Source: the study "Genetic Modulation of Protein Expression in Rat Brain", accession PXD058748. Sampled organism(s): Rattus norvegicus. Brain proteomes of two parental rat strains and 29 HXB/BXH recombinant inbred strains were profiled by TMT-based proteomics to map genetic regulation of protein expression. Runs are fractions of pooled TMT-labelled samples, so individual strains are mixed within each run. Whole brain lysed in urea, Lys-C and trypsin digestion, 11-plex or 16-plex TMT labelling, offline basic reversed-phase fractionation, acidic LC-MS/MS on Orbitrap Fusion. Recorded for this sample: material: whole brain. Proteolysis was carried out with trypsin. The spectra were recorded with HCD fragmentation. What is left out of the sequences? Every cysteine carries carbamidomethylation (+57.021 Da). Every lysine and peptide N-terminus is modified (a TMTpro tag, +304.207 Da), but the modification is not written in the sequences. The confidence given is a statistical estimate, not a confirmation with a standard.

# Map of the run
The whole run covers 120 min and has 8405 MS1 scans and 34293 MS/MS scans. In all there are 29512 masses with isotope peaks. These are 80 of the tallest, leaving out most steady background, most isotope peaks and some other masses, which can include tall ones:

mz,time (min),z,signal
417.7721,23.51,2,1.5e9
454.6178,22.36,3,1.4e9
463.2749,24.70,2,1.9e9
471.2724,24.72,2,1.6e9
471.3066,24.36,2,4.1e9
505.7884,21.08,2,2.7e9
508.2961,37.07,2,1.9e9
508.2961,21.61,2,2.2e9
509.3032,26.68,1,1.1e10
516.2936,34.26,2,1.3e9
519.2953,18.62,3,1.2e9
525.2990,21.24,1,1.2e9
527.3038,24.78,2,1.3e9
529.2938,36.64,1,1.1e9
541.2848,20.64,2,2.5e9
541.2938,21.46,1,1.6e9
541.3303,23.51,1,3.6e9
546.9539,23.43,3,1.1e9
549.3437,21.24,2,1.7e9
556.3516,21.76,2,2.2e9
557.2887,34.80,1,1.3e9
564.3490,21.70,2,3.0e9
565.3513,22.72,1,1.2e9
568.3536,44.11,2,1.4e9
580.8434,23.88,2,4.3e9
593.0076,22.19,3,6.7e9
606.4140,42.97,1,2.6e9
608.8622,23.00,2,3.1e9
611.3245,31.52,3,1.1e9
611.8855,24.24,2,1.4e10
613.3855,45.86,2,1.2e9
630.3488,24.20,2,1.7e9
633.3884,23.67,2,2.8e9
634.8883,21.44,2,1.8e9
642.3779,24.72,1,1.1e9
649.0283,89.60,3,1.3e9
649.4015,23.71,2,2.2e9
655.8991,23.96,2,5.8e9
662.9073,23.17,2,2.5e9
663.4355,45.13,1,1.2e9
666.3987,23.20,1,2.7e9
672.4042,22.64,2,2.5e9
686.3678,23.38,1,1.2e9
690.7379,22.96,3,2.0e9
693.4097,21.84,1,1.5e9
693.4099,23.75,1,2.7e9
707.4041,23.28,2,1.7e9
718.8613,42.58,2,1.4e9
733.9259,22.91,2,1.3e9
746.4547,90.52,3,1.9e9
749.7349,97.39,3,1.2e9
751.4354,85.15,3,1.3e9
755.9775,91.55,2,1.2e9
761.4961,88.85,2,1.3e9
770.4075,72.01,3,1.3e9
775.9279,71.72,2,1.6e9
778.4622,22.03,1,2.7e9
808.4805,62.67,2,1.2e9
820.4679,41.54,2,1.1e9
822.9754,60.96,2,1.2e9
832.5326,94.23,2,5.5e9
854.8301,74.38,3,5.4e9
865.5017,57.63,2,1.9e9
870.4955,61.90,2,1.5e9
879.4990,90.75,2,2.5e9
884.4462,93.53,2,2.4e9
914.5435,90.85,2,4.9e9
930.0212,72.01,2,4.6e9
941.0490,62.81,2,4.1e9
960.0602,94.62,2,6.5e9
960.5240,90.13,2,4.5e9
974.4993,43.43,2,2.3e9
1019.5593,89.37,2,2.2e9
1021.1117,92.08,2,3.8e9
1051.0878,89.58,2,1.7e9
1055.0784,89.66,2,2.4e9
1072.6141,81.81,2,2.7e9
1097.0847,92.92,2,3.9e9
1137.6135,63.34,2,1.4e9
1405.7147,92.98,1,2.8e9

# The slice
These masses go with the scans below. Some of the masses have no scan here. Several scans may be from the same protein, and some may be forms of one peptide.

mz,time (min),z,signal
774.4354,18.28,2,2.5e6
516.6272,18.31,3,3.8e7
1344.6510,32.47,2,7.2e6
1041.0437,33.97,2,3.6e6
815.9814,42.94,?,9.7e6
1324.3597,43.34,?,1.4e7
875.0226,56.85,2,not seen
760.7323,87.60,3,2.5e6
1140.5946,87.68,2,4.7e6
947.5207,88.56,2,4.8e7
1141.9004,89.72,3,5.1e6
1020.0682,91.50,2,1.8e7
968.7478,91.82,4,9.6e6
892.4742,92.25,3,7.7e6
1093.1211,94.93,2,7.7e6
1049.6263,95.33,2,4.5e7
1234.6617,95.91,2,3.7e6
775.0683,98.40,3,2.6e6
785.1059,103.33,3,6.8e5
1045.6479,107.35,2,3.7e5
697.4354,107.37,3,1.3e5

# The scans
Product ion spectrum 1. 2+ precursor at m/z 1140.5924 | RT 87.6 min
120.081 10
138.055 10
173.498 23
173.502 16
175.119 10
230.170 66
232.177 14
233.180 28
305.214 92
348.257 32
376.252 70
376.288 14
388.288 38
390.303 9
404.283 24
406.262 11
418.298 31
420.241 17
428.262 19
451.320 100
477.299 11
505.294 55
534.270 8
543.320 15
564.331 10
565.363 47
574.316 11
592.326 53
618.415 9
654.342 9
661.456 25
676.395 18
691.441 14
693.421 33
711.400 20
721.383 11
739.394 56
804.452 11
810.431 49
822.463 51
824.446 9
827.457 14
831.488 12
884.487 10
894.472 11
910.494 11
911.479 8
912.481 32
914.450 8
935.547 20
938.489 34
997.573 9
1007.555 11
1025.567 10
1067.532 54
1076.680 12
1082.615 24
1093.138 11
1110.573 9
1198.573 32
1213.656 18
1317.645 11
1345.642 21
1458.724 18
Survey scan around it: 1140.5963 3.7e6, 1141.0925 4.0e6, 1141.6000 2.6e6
Best hit: AESFAQEMFIEQNK (almost certain, 99%)
Protein: Shootin-1 (Shtn1, A0MZ67)
Peak assignments: y1 451.320, y2 565.363, y3 693.421, y4 822.463, y5 935.547, y6 1082.615, y7 1213.656, b1 376.252, b2 505.294, b3 592.326, b4 739.394, b5 810.431, b6 938.489, b7 1067.532, b8 1198.573, b9 1345.642, b10 1458.724, y3-NH3 676.395, y4-H2O 804.452, b3-H2O 574.316, b4-H2O 721.383, a1 348.257, a2 477.299, a3 564.331, a4 711.400, a6 910.494, a9 1317.645, immonium F 120.081, cleaved tag 305.214

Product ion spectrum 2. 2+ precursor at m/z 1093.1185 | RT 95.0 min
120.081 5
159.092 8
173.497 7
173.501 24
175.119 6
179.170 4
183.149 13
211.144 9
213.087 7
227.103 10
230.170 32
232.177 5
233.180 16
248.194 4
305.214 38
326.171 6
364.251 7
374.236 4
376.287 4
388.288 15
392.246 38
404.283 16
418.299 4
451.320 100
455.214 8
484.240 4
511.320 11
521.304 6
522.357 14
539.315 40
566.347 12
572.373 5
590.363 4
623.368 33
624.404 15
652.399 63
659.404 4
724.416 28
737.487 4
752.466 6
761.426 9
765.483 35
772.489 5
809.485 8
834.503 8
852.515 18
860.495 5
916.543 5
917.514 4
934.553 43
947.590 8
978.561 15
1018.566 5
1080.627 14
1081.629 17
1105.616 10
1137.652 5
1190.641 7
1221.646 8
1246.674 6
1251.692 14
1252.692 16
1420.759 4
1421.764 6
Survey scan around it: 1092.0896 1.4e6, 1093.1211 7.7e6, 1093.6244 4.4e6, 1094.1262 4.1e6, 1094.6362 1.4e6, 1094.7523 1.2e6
Best hit: SFLLSLDGNPLTGDK (almost certain, 99%)
Protein: Sodium channel protein type 3 subunit alpha (Scn3a, P08104)
Peak assignments: y1 451.320, y2 566.347, y3 623.368, y4 724.416, y6 934.553, y8 1105.616, y11 1420.759, b1 392.246, b2 539.315, b3 652.399, b4 765.483, b5 852.515, b7 1080.627, b8 1137.652, b9 1251.692, y6-H2O 916.543, b2-H2O 521.304, b5-H2O 834.503, b6-H2O 947.590, a1 364.251, a2 511.320, a3 624.404, a4 737.487, int. PL-CO 183.149, int. PL 211.144, int. PLTGD 484.240, immonium F 120.081, cleaved tag 305.214, b7 isotope 1081.629, b9 isotope 1252.692, y11 isotope 1421.764

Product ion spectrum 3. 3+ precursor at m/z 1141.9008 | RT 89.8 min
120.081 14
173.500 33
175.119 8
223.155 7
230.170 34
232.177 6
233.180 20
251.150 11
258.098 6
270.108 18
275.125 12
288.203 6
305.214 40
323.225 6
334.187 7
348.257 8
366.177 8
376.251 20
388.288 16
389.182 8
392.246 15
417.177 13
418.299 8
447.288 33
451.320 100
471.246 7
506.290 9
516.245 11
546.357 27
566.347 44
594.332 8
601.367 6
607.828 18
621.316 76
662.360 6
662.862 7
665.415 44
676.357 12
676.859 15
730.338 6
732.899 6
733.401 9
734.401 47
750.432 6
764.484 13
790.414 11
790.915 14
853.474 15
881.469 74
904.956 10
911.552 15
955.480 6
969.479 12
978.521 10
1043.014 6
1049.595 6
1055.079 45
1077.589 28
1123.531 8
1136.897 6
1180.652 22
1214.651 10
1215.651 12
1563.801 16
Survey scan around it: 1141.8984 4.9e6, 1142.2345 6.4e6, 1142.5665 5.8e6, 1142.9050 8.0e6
Best hit: SNDLFPVHHLDNNEFCPGDFVVDK (almost certain, 99%)
Protein: (E3-independent) E2 ubiquitin-conjugating enzyme (Ube2o, A0A8I6A0W6)
Peak assignments: y1 451.320, y2 566.347, y3 665.415, y4 764.484, y5 911.552, y8 1180.652, b1 392.246, b2 506.290, b3 621.316, b4 734.401, b5 881.469, b6 978.521, b7 1077.589, b8 1214.651, b8^2+ 607.828, b9^2+ 676.357, b10^2+ 732.899, b11^2+ 790.414, a5 853.474, a7 1049.595, int. HL-CO 223.155, int. HL 251.150, int. PGD 270.108, int. HH 275.125, int. PVH 334.187, int. HLD 366.177, int. PGDF 417.177, int. PVHH 471.246, int. PGDFV 516.245, immonium F 120.081, cleaved tag 305.214, b9^2+ isotope 676.859, b10^2+ isotope 733.401, b11^2+ isotope 790.915, b8 isotope 1215.651

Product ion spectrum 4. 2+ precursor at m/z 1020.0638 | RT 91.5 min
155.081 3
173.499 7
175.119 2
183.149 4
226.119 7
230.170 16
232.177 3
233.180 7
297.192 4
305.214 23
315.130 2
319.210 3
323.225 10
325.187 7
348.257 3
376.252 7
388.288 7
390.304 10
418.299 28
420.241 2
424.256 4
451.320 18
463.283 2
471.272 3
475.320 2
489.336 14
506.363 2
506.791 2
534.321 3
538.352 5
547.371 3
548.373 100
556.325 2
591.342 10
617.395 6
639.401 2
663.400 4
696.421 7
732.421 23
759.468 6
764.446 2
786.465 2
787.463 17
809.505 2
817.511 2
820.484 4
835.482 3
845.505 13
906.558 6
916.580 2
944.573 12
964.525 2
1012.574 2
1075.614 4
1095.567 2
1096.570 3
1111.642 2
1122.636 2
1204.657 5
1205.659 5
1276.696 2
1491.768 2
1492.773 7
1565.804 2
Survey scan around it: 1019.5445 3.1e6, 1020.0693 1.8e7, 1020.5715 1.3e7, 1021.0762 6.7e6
Best hit: LAQDLVMEATDPK (highly likely, 90%)
Protein: Dystonin (Dst, A0A8I5ZQD4)
Peak assignments: y1 451.320, y2 548.373, y3 663.400, y4 764.446, y5 835.482, y6 964.525, y7 1095.567, b1 418.299, b2 489.336, b3 617.395, b4 732.421, b5 845.505, b6 944.573, b7 1075.614, b8 1204.657, b11 1491.768, a1 390.304, a5 817.511, a6 916.580, int. AQD 315.130, cleaved tag 305.214, y7 isotope 1096.570, b8 isotope 1205.659

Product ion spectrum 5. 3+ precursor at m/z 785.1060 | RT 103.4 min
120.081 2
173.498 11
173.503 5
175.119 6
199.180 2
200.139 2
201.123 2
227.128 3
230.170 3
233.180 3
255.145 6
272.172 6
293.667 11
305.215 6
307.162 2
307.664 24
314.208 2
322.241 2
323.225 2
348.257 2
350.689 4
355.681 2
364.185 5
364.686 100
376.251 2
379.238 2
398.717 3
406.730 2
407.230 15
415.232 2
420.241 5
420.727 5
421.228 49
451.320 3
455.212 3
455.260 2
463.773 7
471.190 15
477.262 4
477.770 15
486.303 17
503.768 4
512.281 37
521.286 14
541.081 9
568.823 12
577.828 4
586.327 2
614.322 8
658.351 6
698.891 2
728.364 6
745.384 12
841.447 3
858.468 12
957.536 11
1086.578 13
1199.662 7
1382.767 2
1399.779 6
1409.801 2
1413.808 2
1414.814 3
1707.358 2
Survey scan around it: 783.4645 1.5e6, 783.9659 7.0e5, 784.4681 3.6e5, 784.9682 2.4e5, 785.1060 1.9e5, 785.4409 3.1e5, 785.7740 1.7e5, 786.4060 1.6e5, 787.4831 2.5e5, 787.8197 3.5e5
Best hit: DGHNLISLLEVLSGDTLPR (almost certain, 99%)
Protein: Dystonin (Dst, A0A8I5ZQD4)
Peak assignments: y1 175.119, y2 272.172, y4 486.303, y6 658.351, y7 745.384, y8 858.468, y9 957.536, y10 1086.578, y11 1199.662, y13 1399.779, b1 420.241, b2 477.262, b3 614.322, b3^2+ 307.664, b4 728.364, b4^2+ 364.686, b5 841.447, b5^2+ 421.228, b6^2+ 477.770, b7^2+ 521.286, b8^2+ 577.828, b10^2+ 698.891, y2-NH3 255.145, b4-H2O^2+ 355.681, b7-H2O^2+ 512.281, b8-H2O^2+ 568.823, a3 586.327, int. IS 201.123, int. LIS 314.208, cleaved tag 305.215

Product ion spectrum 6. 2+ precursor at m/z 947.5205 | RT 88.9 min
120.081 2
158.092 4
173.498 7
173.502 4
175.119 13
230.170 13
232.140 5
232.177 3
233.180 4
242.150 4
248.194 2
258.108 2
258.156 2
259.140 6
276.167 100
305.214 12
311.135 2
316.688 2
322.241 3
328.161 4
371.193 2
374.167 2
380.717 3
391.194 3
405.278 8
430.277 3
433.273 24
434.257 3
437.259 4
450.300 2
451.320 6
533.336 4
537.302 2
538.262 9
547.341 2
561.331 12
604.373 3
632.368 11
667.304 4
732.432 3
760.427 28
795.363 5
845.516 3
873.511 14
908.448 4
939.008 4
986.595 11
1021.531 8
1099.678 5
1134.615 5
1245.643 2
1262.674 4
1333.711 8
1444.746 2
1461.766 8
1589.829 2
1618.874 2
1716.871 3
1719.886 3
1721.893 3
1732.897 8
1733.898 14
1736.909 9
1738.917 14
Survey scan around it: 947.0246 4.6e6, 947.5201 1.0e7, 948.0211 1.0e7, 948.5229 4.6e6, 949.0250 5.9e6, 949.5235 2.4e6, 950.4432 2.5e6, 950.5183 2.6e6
Best hit: QQAQILLQEFDTR (almost certain, 99%)
Protein: Dystonin (Dst, A0A8I5ZQD4)
Peak assignments: y1 175.119, y2 276.167, y3 391.194, y4 538.262, y5 667.304, y6 795.363, y7 908.448, y8 1021.531, y9 1134.615, y10 1262.674, y11 1333.711, y12 1461.766, b1 433.273, b2 561.331, b3 632.368, b4 760.427, b5 873.511, b6 986.595, b7 1099.678, b11 1618.874, y1-NH3 158.092, y2-H2O 258.156, y2-NH3 259.140, y3-NH3 374.167, y10-NH3 1245.643, y12-NH3 1444.746, a1 405.278, a2 533.336, a3 604.373, a4 732.432, a5 845.516, p-NH3^2+ 939.008, int. QI 242.150, int. QE 258.108, int. QAQ 328.161, int. LQE 371.193, immonium F 120.081, cleaved tag 305.214

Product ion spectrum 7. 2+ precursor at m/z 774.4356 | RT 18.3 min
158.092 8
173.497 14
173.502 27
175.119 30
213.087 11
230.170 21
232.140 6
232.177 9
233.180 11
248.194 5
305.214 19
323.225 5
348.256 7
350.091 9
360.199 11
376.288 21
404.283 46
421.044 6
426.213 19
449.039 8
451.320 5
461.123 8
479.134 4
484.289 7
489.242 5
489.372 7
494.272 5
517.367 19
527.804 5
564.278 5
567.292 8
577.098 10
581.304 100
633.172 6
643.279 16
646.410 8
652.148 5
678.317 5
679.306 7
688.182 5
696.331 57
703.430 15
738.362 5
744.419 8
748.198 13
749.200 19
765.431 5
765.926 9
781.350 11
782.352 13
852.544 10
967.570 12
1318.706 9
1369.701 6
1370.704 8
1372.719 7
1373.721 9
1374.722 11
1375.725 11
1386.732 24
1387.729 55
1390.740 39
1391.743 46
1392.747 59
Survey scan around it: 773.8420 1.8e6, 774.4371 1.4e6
Best hit: KDDSVGYR (highly likely, 90%)
Protein: ER membrane protein complex subunit 1 (Emc1, A0A8I5ZYA8)
Peak assignments: y1 175.119, y4 494.272, y5 581.304, y6 696.331, b2 852.544, b3 967.570, b4^2+ 527.804, y1-NH3 158.092, y5-NH3 564.278, y6-H2O 678.317, y6-NH3 679.306, p-H2O^2+ 765.431, p-NH3^2+ 765.926, cleaved tag 305.214

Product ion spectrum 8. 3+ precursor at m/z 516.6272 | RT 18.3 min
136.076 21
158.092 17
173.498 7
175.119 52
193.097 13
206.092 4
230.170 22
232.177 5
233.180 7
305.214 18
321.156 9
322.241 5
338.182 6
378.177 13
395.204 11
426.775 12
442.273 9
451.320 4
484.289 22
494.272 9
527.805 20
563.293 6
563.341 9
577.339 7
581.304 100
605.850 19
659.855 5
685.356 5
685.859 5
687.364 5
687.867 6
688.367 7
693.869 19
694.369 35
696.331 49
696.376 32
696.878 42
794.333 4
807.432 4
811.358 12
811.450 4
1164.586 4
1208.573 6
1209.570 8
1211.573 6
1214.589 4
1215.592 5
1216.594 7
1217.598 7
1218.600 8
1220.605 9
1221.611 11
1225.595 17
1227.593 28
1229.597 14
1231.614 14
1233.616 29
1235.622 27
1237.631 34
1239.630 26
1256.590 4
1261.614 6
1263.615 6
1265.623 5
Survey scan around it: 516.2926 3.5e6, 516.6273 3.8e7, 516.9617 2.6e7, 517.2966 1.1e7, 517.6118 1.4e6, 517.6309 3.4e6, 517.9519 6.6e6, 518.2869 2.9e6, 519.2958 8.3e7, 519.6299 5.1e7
The same neutral mass as scan 7, in a different charge state and at about the same time. Shared peaks include that scan's b4^2+, y1, y4, y5 and y6.
Best hit: KDDSVGYR (almost certain, 99%)
Protein: ER membrane protein complex subunit 1 (Emc1, A0A8I5ZYA8)
Peak assignments: y1 175.119, y2 338.182, y3 395.204, y4 494.272, y5 581.304, y6 696.331, y7 811.358, b2^2+ 426.775, b3^2+ 484.289, b4^2+ 527.805, b5^2+ 577.339, b6^2+ 605.850, y1-NH3 158.092, y2-NH3 321.156, y3-NH3 378.177, y5-H2O 563.293, y7-NH3 794.333, immonium Y 136.076, cleaved tag 305.214

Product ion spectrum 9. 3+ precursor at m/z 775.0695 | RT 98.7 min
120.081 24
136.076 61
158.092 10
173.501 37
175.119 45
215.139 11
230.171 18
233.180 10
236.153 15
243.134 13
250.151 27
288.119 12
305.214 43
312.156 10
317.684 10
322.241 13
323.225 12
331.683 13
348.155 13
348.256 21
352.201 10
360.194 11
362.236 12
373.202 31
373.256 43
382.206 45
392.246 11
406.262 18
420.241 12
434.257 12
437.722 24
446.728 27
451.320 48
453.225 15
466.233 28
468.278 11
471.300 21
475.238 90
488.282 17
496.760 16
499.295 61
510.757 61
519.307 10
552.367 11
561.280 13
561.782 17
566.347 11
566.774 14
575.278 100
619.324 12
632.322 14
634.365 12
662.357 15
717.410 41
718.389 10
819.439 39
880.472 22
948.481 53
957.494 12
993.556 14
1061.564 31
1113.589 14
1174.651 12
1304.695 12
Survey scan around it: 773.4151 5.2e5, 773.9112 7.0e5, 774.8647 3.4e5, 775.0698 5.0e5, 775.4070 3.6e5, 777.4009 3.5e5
Best hit: GHYTEGAELIETVMDVVR (almost certain, 99%)
Protein: a variant or close relative of Tubulin beta-3 chain (Tubb3, Q4QRB4)
Peak assignments: y1 175.119, y3 373.256, y4 488.282, y5 619.324, y6 718.389, y7 819.439, y8 948.481, y9 1061.564, y10 1174.651, b1 362.236, b2 499.295, b2^2+ 250.151, b3 662.357, b3^2+ 331.683, b4^2+ 382.206, b5^2+ 446.728, b6^2+ 475.238, b7^2+ 510.757, b8^2+ 575.278, y1-NH3 158.092, b4-H2O^2+ 373.202, b5-H2O^2+ 437.722, b6-H2O^2+ 466.233, a2 471.300, a3 634.365, int. EL-CO 215.139, int. EL 243.134, int. TEG 288.119, immonium Y 136.076, cleaved tag 305.214

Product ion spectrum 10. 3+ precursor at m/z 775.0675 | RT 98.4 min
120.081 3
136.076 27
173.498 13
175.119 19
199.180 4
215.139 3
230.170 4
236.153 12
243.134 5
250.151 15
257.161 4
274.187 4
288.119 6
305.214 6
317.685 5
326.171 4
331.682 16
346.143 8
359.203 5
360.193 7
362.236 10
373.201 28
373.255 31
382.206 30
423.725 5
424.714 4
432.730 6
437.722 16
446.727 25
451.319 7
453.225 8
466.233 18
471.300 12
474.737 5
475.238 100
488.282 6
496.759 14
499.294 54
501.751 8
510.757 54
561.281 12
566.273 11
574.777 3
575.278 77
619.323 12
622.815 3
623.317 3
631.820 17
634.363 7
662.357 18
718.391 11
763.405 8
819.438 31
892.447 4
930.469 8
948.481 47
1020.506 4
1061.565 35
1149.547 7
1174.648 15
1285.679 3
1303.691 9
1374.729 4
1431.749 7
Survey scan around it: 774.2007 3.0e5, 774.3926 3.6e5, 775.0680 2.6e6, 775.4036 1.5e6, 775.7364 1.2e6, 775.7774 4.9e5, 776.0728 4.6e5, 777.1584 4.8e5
Same precursor as scan 9 and at about the same time. The peaks in common include that scan's y3, y4, y5, y6, y7, y8, y9 and y10.
Best hit: GHYTEGAELIETVMDVVR (almost certain, 99%)
Protein: a variant or close relative of Tubulin beta-3 chain (Tubb3, Q4QRB4)
Peak assignments: y1 175.119, y2 274.187, y3 373.255, y4 488.282, y5 619.323, y6 718.391, y7 819.438, y8 948.481, y9 1061.565, y10 1174.648, y11 1303.691, y12 1374.729, y13 1431.749, b1 362.236, b2 499.294, b2^2+ 250.151, b3 662.357, b3^2+ 331.682, b4 763.405, b4^2+ 382.206, b5 892.447, b5^2+ 446.727, b6^2+ 475.238, b7 1020.506, b7^2+ 510.757, b8 1149.547, b8^2+ 575.278, b9^2+ 631.820, y2-NH3 257.161, y8-H2O 930.469, y11-H2O 1285.679, b4-H2O^2+ 373.201, b5-H2O^2+ 437.722, b6-H2O^2+ 466.233, b7-H2O^2+ 501.751, b8-H2O^2+ 566.273, b9-H2O^2+ 622.815, a2 471.300, a3 634.363, int. EL-CO 215.139, int. EL 243.134, int. TEG 288.119, int. VMD 346.143, immonium Y 136.076, cleaved tag 305.214, b9-H2O^2+ isotope 623.317

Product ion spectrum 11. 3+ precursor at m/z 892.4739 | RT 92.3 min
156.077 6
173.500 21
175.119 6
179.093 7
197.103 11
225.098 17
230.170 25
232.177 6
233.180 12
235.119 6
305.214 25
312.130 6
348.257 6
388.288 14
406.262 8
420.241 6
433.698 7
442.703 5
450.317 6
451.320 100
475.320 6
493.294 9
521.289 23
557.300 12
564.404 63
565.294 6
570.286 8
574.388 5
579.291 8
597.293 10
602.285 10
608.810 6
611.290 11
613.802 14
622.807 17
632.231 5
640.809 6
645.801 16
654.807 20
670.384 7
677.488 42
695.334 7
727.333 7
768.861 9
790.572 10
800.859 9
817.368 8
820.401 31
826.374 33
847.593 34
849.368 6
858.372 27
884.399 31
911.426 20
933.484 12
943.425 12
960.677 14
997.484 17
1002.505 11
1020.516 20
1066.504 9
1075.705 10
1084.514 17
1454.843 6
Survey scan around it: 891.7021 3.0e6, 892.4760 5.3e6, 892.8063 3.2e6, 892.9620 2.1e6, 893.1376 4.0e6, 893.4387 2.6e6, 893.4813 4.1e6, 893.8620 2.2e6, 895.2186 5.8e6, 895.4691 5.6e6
Best hit: TDM(+15.99)TDISHSYEDLGLLLK (almost certain, 99%)
Protein: Dystonin (Dst, A0A8I5ZQD4)
Peak assignments: y1 451.320, y2 564.404, y3 677.488, y4 790.572, y5 847.593, y6 960.677, y7 1075.705, y10 1454.843, b1 406.262, b2 521.289, b5 884.399, b6 997.484, b7 1084.514, b8^2+ 611.290, b9^2+ 654.807, b11^2+ 800.859, b12^2+ 858.372, b14^2+ 943.425, b5-CH4SO 820.401, b6-CH4SO 933.484, b7-CH4SO 1020.516, b7-H2O 1066.504, b8-H2O^2+ 602.285, b9-H2O^2+ 645.801, b10-H2O^2+ 727.333, b12-H2O^2+ 849.368, a2 493.294, int. SH-CO 197.103, int. SH 225.098, int. SHS 312.130, cleaved tag 305.214

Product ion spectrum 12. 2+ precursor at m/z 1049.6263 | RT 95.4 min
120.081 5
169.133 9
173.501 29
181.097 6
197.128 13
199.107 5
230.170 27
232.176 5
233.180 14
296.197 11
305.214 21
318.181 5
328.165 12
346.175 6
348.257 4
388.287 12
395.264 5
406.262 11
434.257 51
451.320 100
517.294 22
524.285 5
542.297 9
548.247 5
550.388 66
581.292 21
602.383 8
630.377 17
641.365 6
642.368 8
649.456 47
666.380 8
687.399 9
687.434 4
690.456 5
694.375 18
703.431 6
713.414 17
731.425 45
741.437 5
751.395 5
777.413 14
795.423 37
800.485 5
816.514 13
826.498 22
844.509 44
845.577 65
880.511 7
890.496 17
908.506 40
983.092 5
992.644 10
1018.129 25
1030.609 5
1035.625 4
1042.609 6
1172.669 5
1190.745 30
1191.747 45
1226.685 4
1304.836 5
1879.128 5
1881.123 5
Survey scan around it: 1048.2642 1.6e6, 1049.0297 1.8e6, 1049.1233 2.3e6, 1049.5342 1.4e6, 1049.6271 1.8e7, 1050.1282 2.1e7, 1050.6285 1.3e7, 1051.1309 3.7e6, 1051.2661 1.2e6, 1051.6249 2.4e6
Best hit: EM(+15.99)LTLPTFPVVVK (almost certain, 99%)
Protein: Synapsin-2 (Syn2, Q63537)
Peak assignments: y1 451.320, y2 550.388, y3 649.456, y5 845.577, y6 992.644, y8 1190.745, b1 434.257, b2 581.292, b3 694.375, b4 795.423, b5 908.506, b2-CH4SO 517.294, b3-CH4SO 630.377, b4-CH4SO 731.425, b4-H2O 777.413, b5-CH4SO 844.509, b5-H2O 890.496, b7-CH4SO 1042.609, a1 406.262, a3 666.380, a5 880.511, int. PV-CO 169.133, int. PT-H2O 181.097, int. PV 197.128, int. PT 199.107, int. PVV 296.197, int. PTF-H2O 328.165, int. PTF 346.175, int. PVVV 395.264, int. PTFPV 542.297, int. PTFPVV 641.365, immonium F 120.081, cleaved tag 305.214, y8 isotope 1191.747

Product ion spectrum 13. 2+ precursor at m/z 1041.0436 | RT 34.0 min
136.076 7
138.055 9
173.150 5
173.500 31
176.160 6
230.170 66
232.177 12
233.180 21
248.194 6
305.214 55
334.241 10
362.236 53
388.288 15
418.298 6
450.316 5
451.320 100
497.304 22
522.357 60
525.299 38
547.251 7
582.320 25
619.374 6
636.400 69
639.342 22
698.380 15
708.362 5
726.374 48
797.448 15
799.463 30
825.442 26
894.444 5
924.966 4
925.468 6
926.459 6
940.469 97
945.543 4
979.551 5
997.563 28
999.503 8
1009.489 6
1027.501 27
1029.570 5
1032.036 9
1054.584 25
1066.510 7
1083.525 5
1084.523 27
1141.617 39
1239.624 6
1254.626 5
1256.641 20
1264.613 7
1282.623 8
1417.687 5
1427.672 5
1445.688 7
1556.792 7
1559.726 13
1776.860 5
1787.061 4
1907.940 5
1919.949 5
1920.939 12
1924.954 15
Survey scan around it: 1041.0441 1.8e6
Best hit: GYGGSVDSGPTYNAK (almost certain, 99%)
Protein: ADAM metallopeptidase domain 9 (Adam9, A0ABK0LPS1)
Peak assignments: y1 451.320, y2 522.357, y3 636.400, y4 799.463, y6 997.563, y7 1054.584, y8 1141.617, y9 1256.641, y13 1556.792, b1 362.236, b2 525.299, b3 582.320, b4 639.342, b5 726.374, b6 825.442, b7 940.469, b8 1027.501, b9 1084.523, b11 1282.623, b12 1445.688, b13 1559.726, y3-NH3 619.374, y6-H2O 979.551, y9-NH3 1239.624, b5-H2O 708.362, b8-H2O 1009.489, b9-H2O 1066.510, b11-H2O 1264.613, b12-H2O 1427.672, a1 334.241, a2 497.304, a5 698.380, a6 797.448, a8 999.503, a11 1254.626, a12 1417.687, p-H2O^2+ 1032.036, int. PTYNA 547.251, immonium Y 136.076, cleaved tag 305.214

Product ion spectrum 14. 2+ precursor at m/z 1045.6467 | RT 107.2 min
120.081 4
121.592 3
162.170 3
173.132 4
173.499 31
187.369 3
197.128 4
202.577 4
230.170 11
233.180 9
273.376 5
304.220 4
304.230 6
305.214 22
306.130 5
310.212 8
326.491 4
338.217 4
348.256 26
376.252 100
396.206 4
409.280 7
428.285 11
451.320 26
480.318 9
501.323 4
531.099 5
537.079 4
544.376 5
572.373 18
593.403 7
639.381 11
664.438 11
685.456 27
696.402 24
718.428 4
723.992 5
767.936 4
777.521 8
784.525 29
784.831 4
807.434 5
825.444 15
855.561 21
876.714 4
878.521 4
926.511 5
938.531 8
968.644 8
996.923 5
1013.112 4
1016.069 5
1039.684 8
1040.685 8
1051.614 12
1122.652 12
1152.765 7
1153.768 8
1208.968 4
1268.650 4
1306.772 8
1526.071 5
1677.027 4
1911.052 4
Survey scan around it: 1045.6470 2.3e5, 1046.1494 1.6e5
Best hit: APVLVALALIEGGMK (almost certain, 99%)
Protein: Protein tyrosine phosphatase type IVA 1 (Ptp4a1, Q78EG7)
Peak assignments: y1 451.320, y3 639.381, y4 696.402, y5 825.444, y6 938.531, y7 1051.614, y8 1122.652, y10 1306.772, b1 376.252, b3 572.373, b4 685.456, b5 784.525, b6 855.561, b7 968.644, b8 1039.684, b9 1152.765, y5-H2O 807.434, a1 348.256, a3 544.376, int. PV 197.128, int. PVL 310.212, int. PVLV 409.280, int. PVLVA 480.318, int. PVLVAL 593.403, cleaved tag 305.214, b8 isotope 1040.685, b9 isotope 1153.768

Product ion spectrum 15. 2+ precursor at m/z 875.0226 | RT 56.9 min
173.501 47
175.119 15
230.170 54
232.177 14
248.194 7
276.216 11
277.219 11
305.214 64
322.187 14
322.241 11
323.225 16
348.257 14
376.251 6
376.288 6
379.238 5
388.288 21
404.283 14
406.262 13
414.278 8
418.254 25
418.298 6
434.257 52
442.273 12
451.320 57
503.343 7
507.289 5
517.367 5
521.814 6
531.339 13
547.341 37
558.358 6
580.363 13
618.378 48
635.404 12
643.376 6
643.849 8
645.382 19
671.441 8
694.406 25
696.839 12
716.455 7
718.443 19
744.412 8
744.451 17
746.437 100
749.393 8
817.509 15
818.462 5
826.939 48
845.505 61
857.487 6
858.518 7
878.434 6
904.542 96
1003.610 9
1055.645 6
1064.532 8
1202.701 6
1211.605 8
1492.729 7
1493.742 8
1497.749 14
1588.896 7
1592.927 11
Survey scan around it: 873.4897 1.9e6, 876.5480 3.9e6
Best hit: ELAQVPINEK (almost certain, 99%)
Protein: Phosphodiesterase (Pde8a, Q76KC6)
Peak assignments: y1 451.320, y2 580.363, y3 694.406, y5 904.542, y6 1003.610, y8 1202.701, b1 434.257, b2 547.341, b3 618.378, b4 746.437, b5 845.505, b7 1055.645, a1 406.262, a4 718.443, a5 817.509, cleaved tag 305.214

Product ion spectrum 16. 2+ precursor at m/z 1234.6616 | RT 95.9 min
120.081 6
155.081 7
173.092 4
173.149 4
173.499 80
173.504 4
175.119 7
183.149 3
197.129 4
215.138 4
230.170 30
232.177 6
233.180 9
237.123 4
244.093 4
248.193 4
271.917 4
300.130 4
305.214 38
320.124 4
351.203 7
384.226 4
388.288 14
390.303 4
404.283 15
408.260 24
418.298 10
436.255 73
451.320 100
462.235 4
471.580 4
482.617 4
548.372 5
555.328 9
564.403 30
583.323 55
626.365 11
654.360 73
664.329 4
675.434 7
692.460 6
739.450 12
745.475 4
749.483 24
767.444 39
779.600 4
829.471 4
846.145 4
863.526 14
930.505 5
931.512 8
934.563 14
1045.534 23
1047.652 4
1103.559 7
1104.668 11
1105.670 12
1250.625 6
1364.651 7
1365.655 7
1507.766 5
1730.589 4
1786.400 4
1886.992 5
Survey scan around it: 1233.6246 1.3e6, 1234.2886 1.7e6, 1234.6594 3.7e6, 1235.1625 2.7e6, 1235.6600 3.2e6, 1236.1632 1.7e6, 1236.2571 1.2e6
Best hit: MFAIYDGFDGLANGQIK (almost certain, 99%)
Protein: ATP-dependent 6-phosphofructokinase, platelet type (Pfkp, P47860)
Peak assignments: y1 451.320, y2 564.403, y3 692.460, y4 749.483, y5 863.526, y6 934.563, y7 1047.652, y8 1104.668, b1 436.255, b2 583.323, b3 654.360, b4 767.444, b5 930.505, b6 1045.534, b9 1364.651, y3-NH3 675.434, a1 408.260, a2 555.328, a3 626.365, a4 739.450, int. NGQ 300.130, int. DGF 320.124, immonium F 120.081, cleaved tag 305.214, y8 isotope 1105.670, b9 isotope 1365.655

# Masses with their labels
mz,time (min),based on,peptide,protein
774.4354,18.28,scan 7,KDDSVGYR,Emc1
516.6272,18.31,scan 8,KDDSVGYR,Emc1
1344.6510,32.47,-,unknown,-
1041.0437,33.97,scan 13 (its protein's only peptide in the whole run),GYGGSVDSGPTYNAK,Adam9 (rests on one peptide)
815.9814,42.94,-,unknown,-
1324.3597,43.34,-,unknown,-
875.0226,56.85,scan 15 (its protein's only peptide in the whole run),ELAQVPINEK,Pde8a (rests on one peptide)
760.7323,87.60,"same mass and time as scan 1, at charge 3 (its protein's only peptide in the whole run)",AESFAQEMFIEQNK,Shtn1 (rests on one peptide)
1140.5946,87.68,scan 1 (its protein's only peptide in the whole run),AESFAQEMFIEQNK,Shtn1 (rests on one peptide)
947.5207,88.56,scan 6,QQAQILLQEFDTR,Dst
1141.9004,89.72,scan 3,SNDLFPVHHLDNNEFCPGDFVVDK,Ube2o
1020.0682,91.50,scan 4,LAQDLVMEATDPK,Dst
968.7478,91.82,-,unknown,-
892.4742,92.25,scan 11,TDM(+15.99)TDISHSYEDLGLLLK,Dst
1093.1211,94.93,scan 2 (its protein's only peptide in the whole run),SFLLSLDGNPLTGDK,Scn3a (rests on one peptide)
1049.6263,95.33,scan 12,EM(+15.99)LTLPTFPVVVK,Syn2
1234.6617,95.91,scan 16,MFAIYDGFDGLANGQIK,Pfkp
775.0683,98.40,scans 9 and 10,GHYTEGAELIETVMDVVR,a variant or close relative of Tubb3
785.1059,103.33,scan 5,DGHNLISLLEVLSGDTLPR,Dst
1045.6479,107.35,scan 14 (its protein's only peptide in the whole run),APVLVALALIEGGMK,Ptp4a1 (rests on one peptide)
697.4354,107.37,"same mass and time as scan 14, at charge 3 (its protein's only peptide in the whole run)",APVLVALALIEGGMK,Ptp4a1 (rests on one peptide)

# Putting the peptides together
- Scans 4, 5, 6 and 11: 4 peptides of Dystonin (Dst, A0A8I5ZQD4). These scans cover residues 243-261, 4578-4595, 4759-4771 and 5217-5229 of its 7701 residues.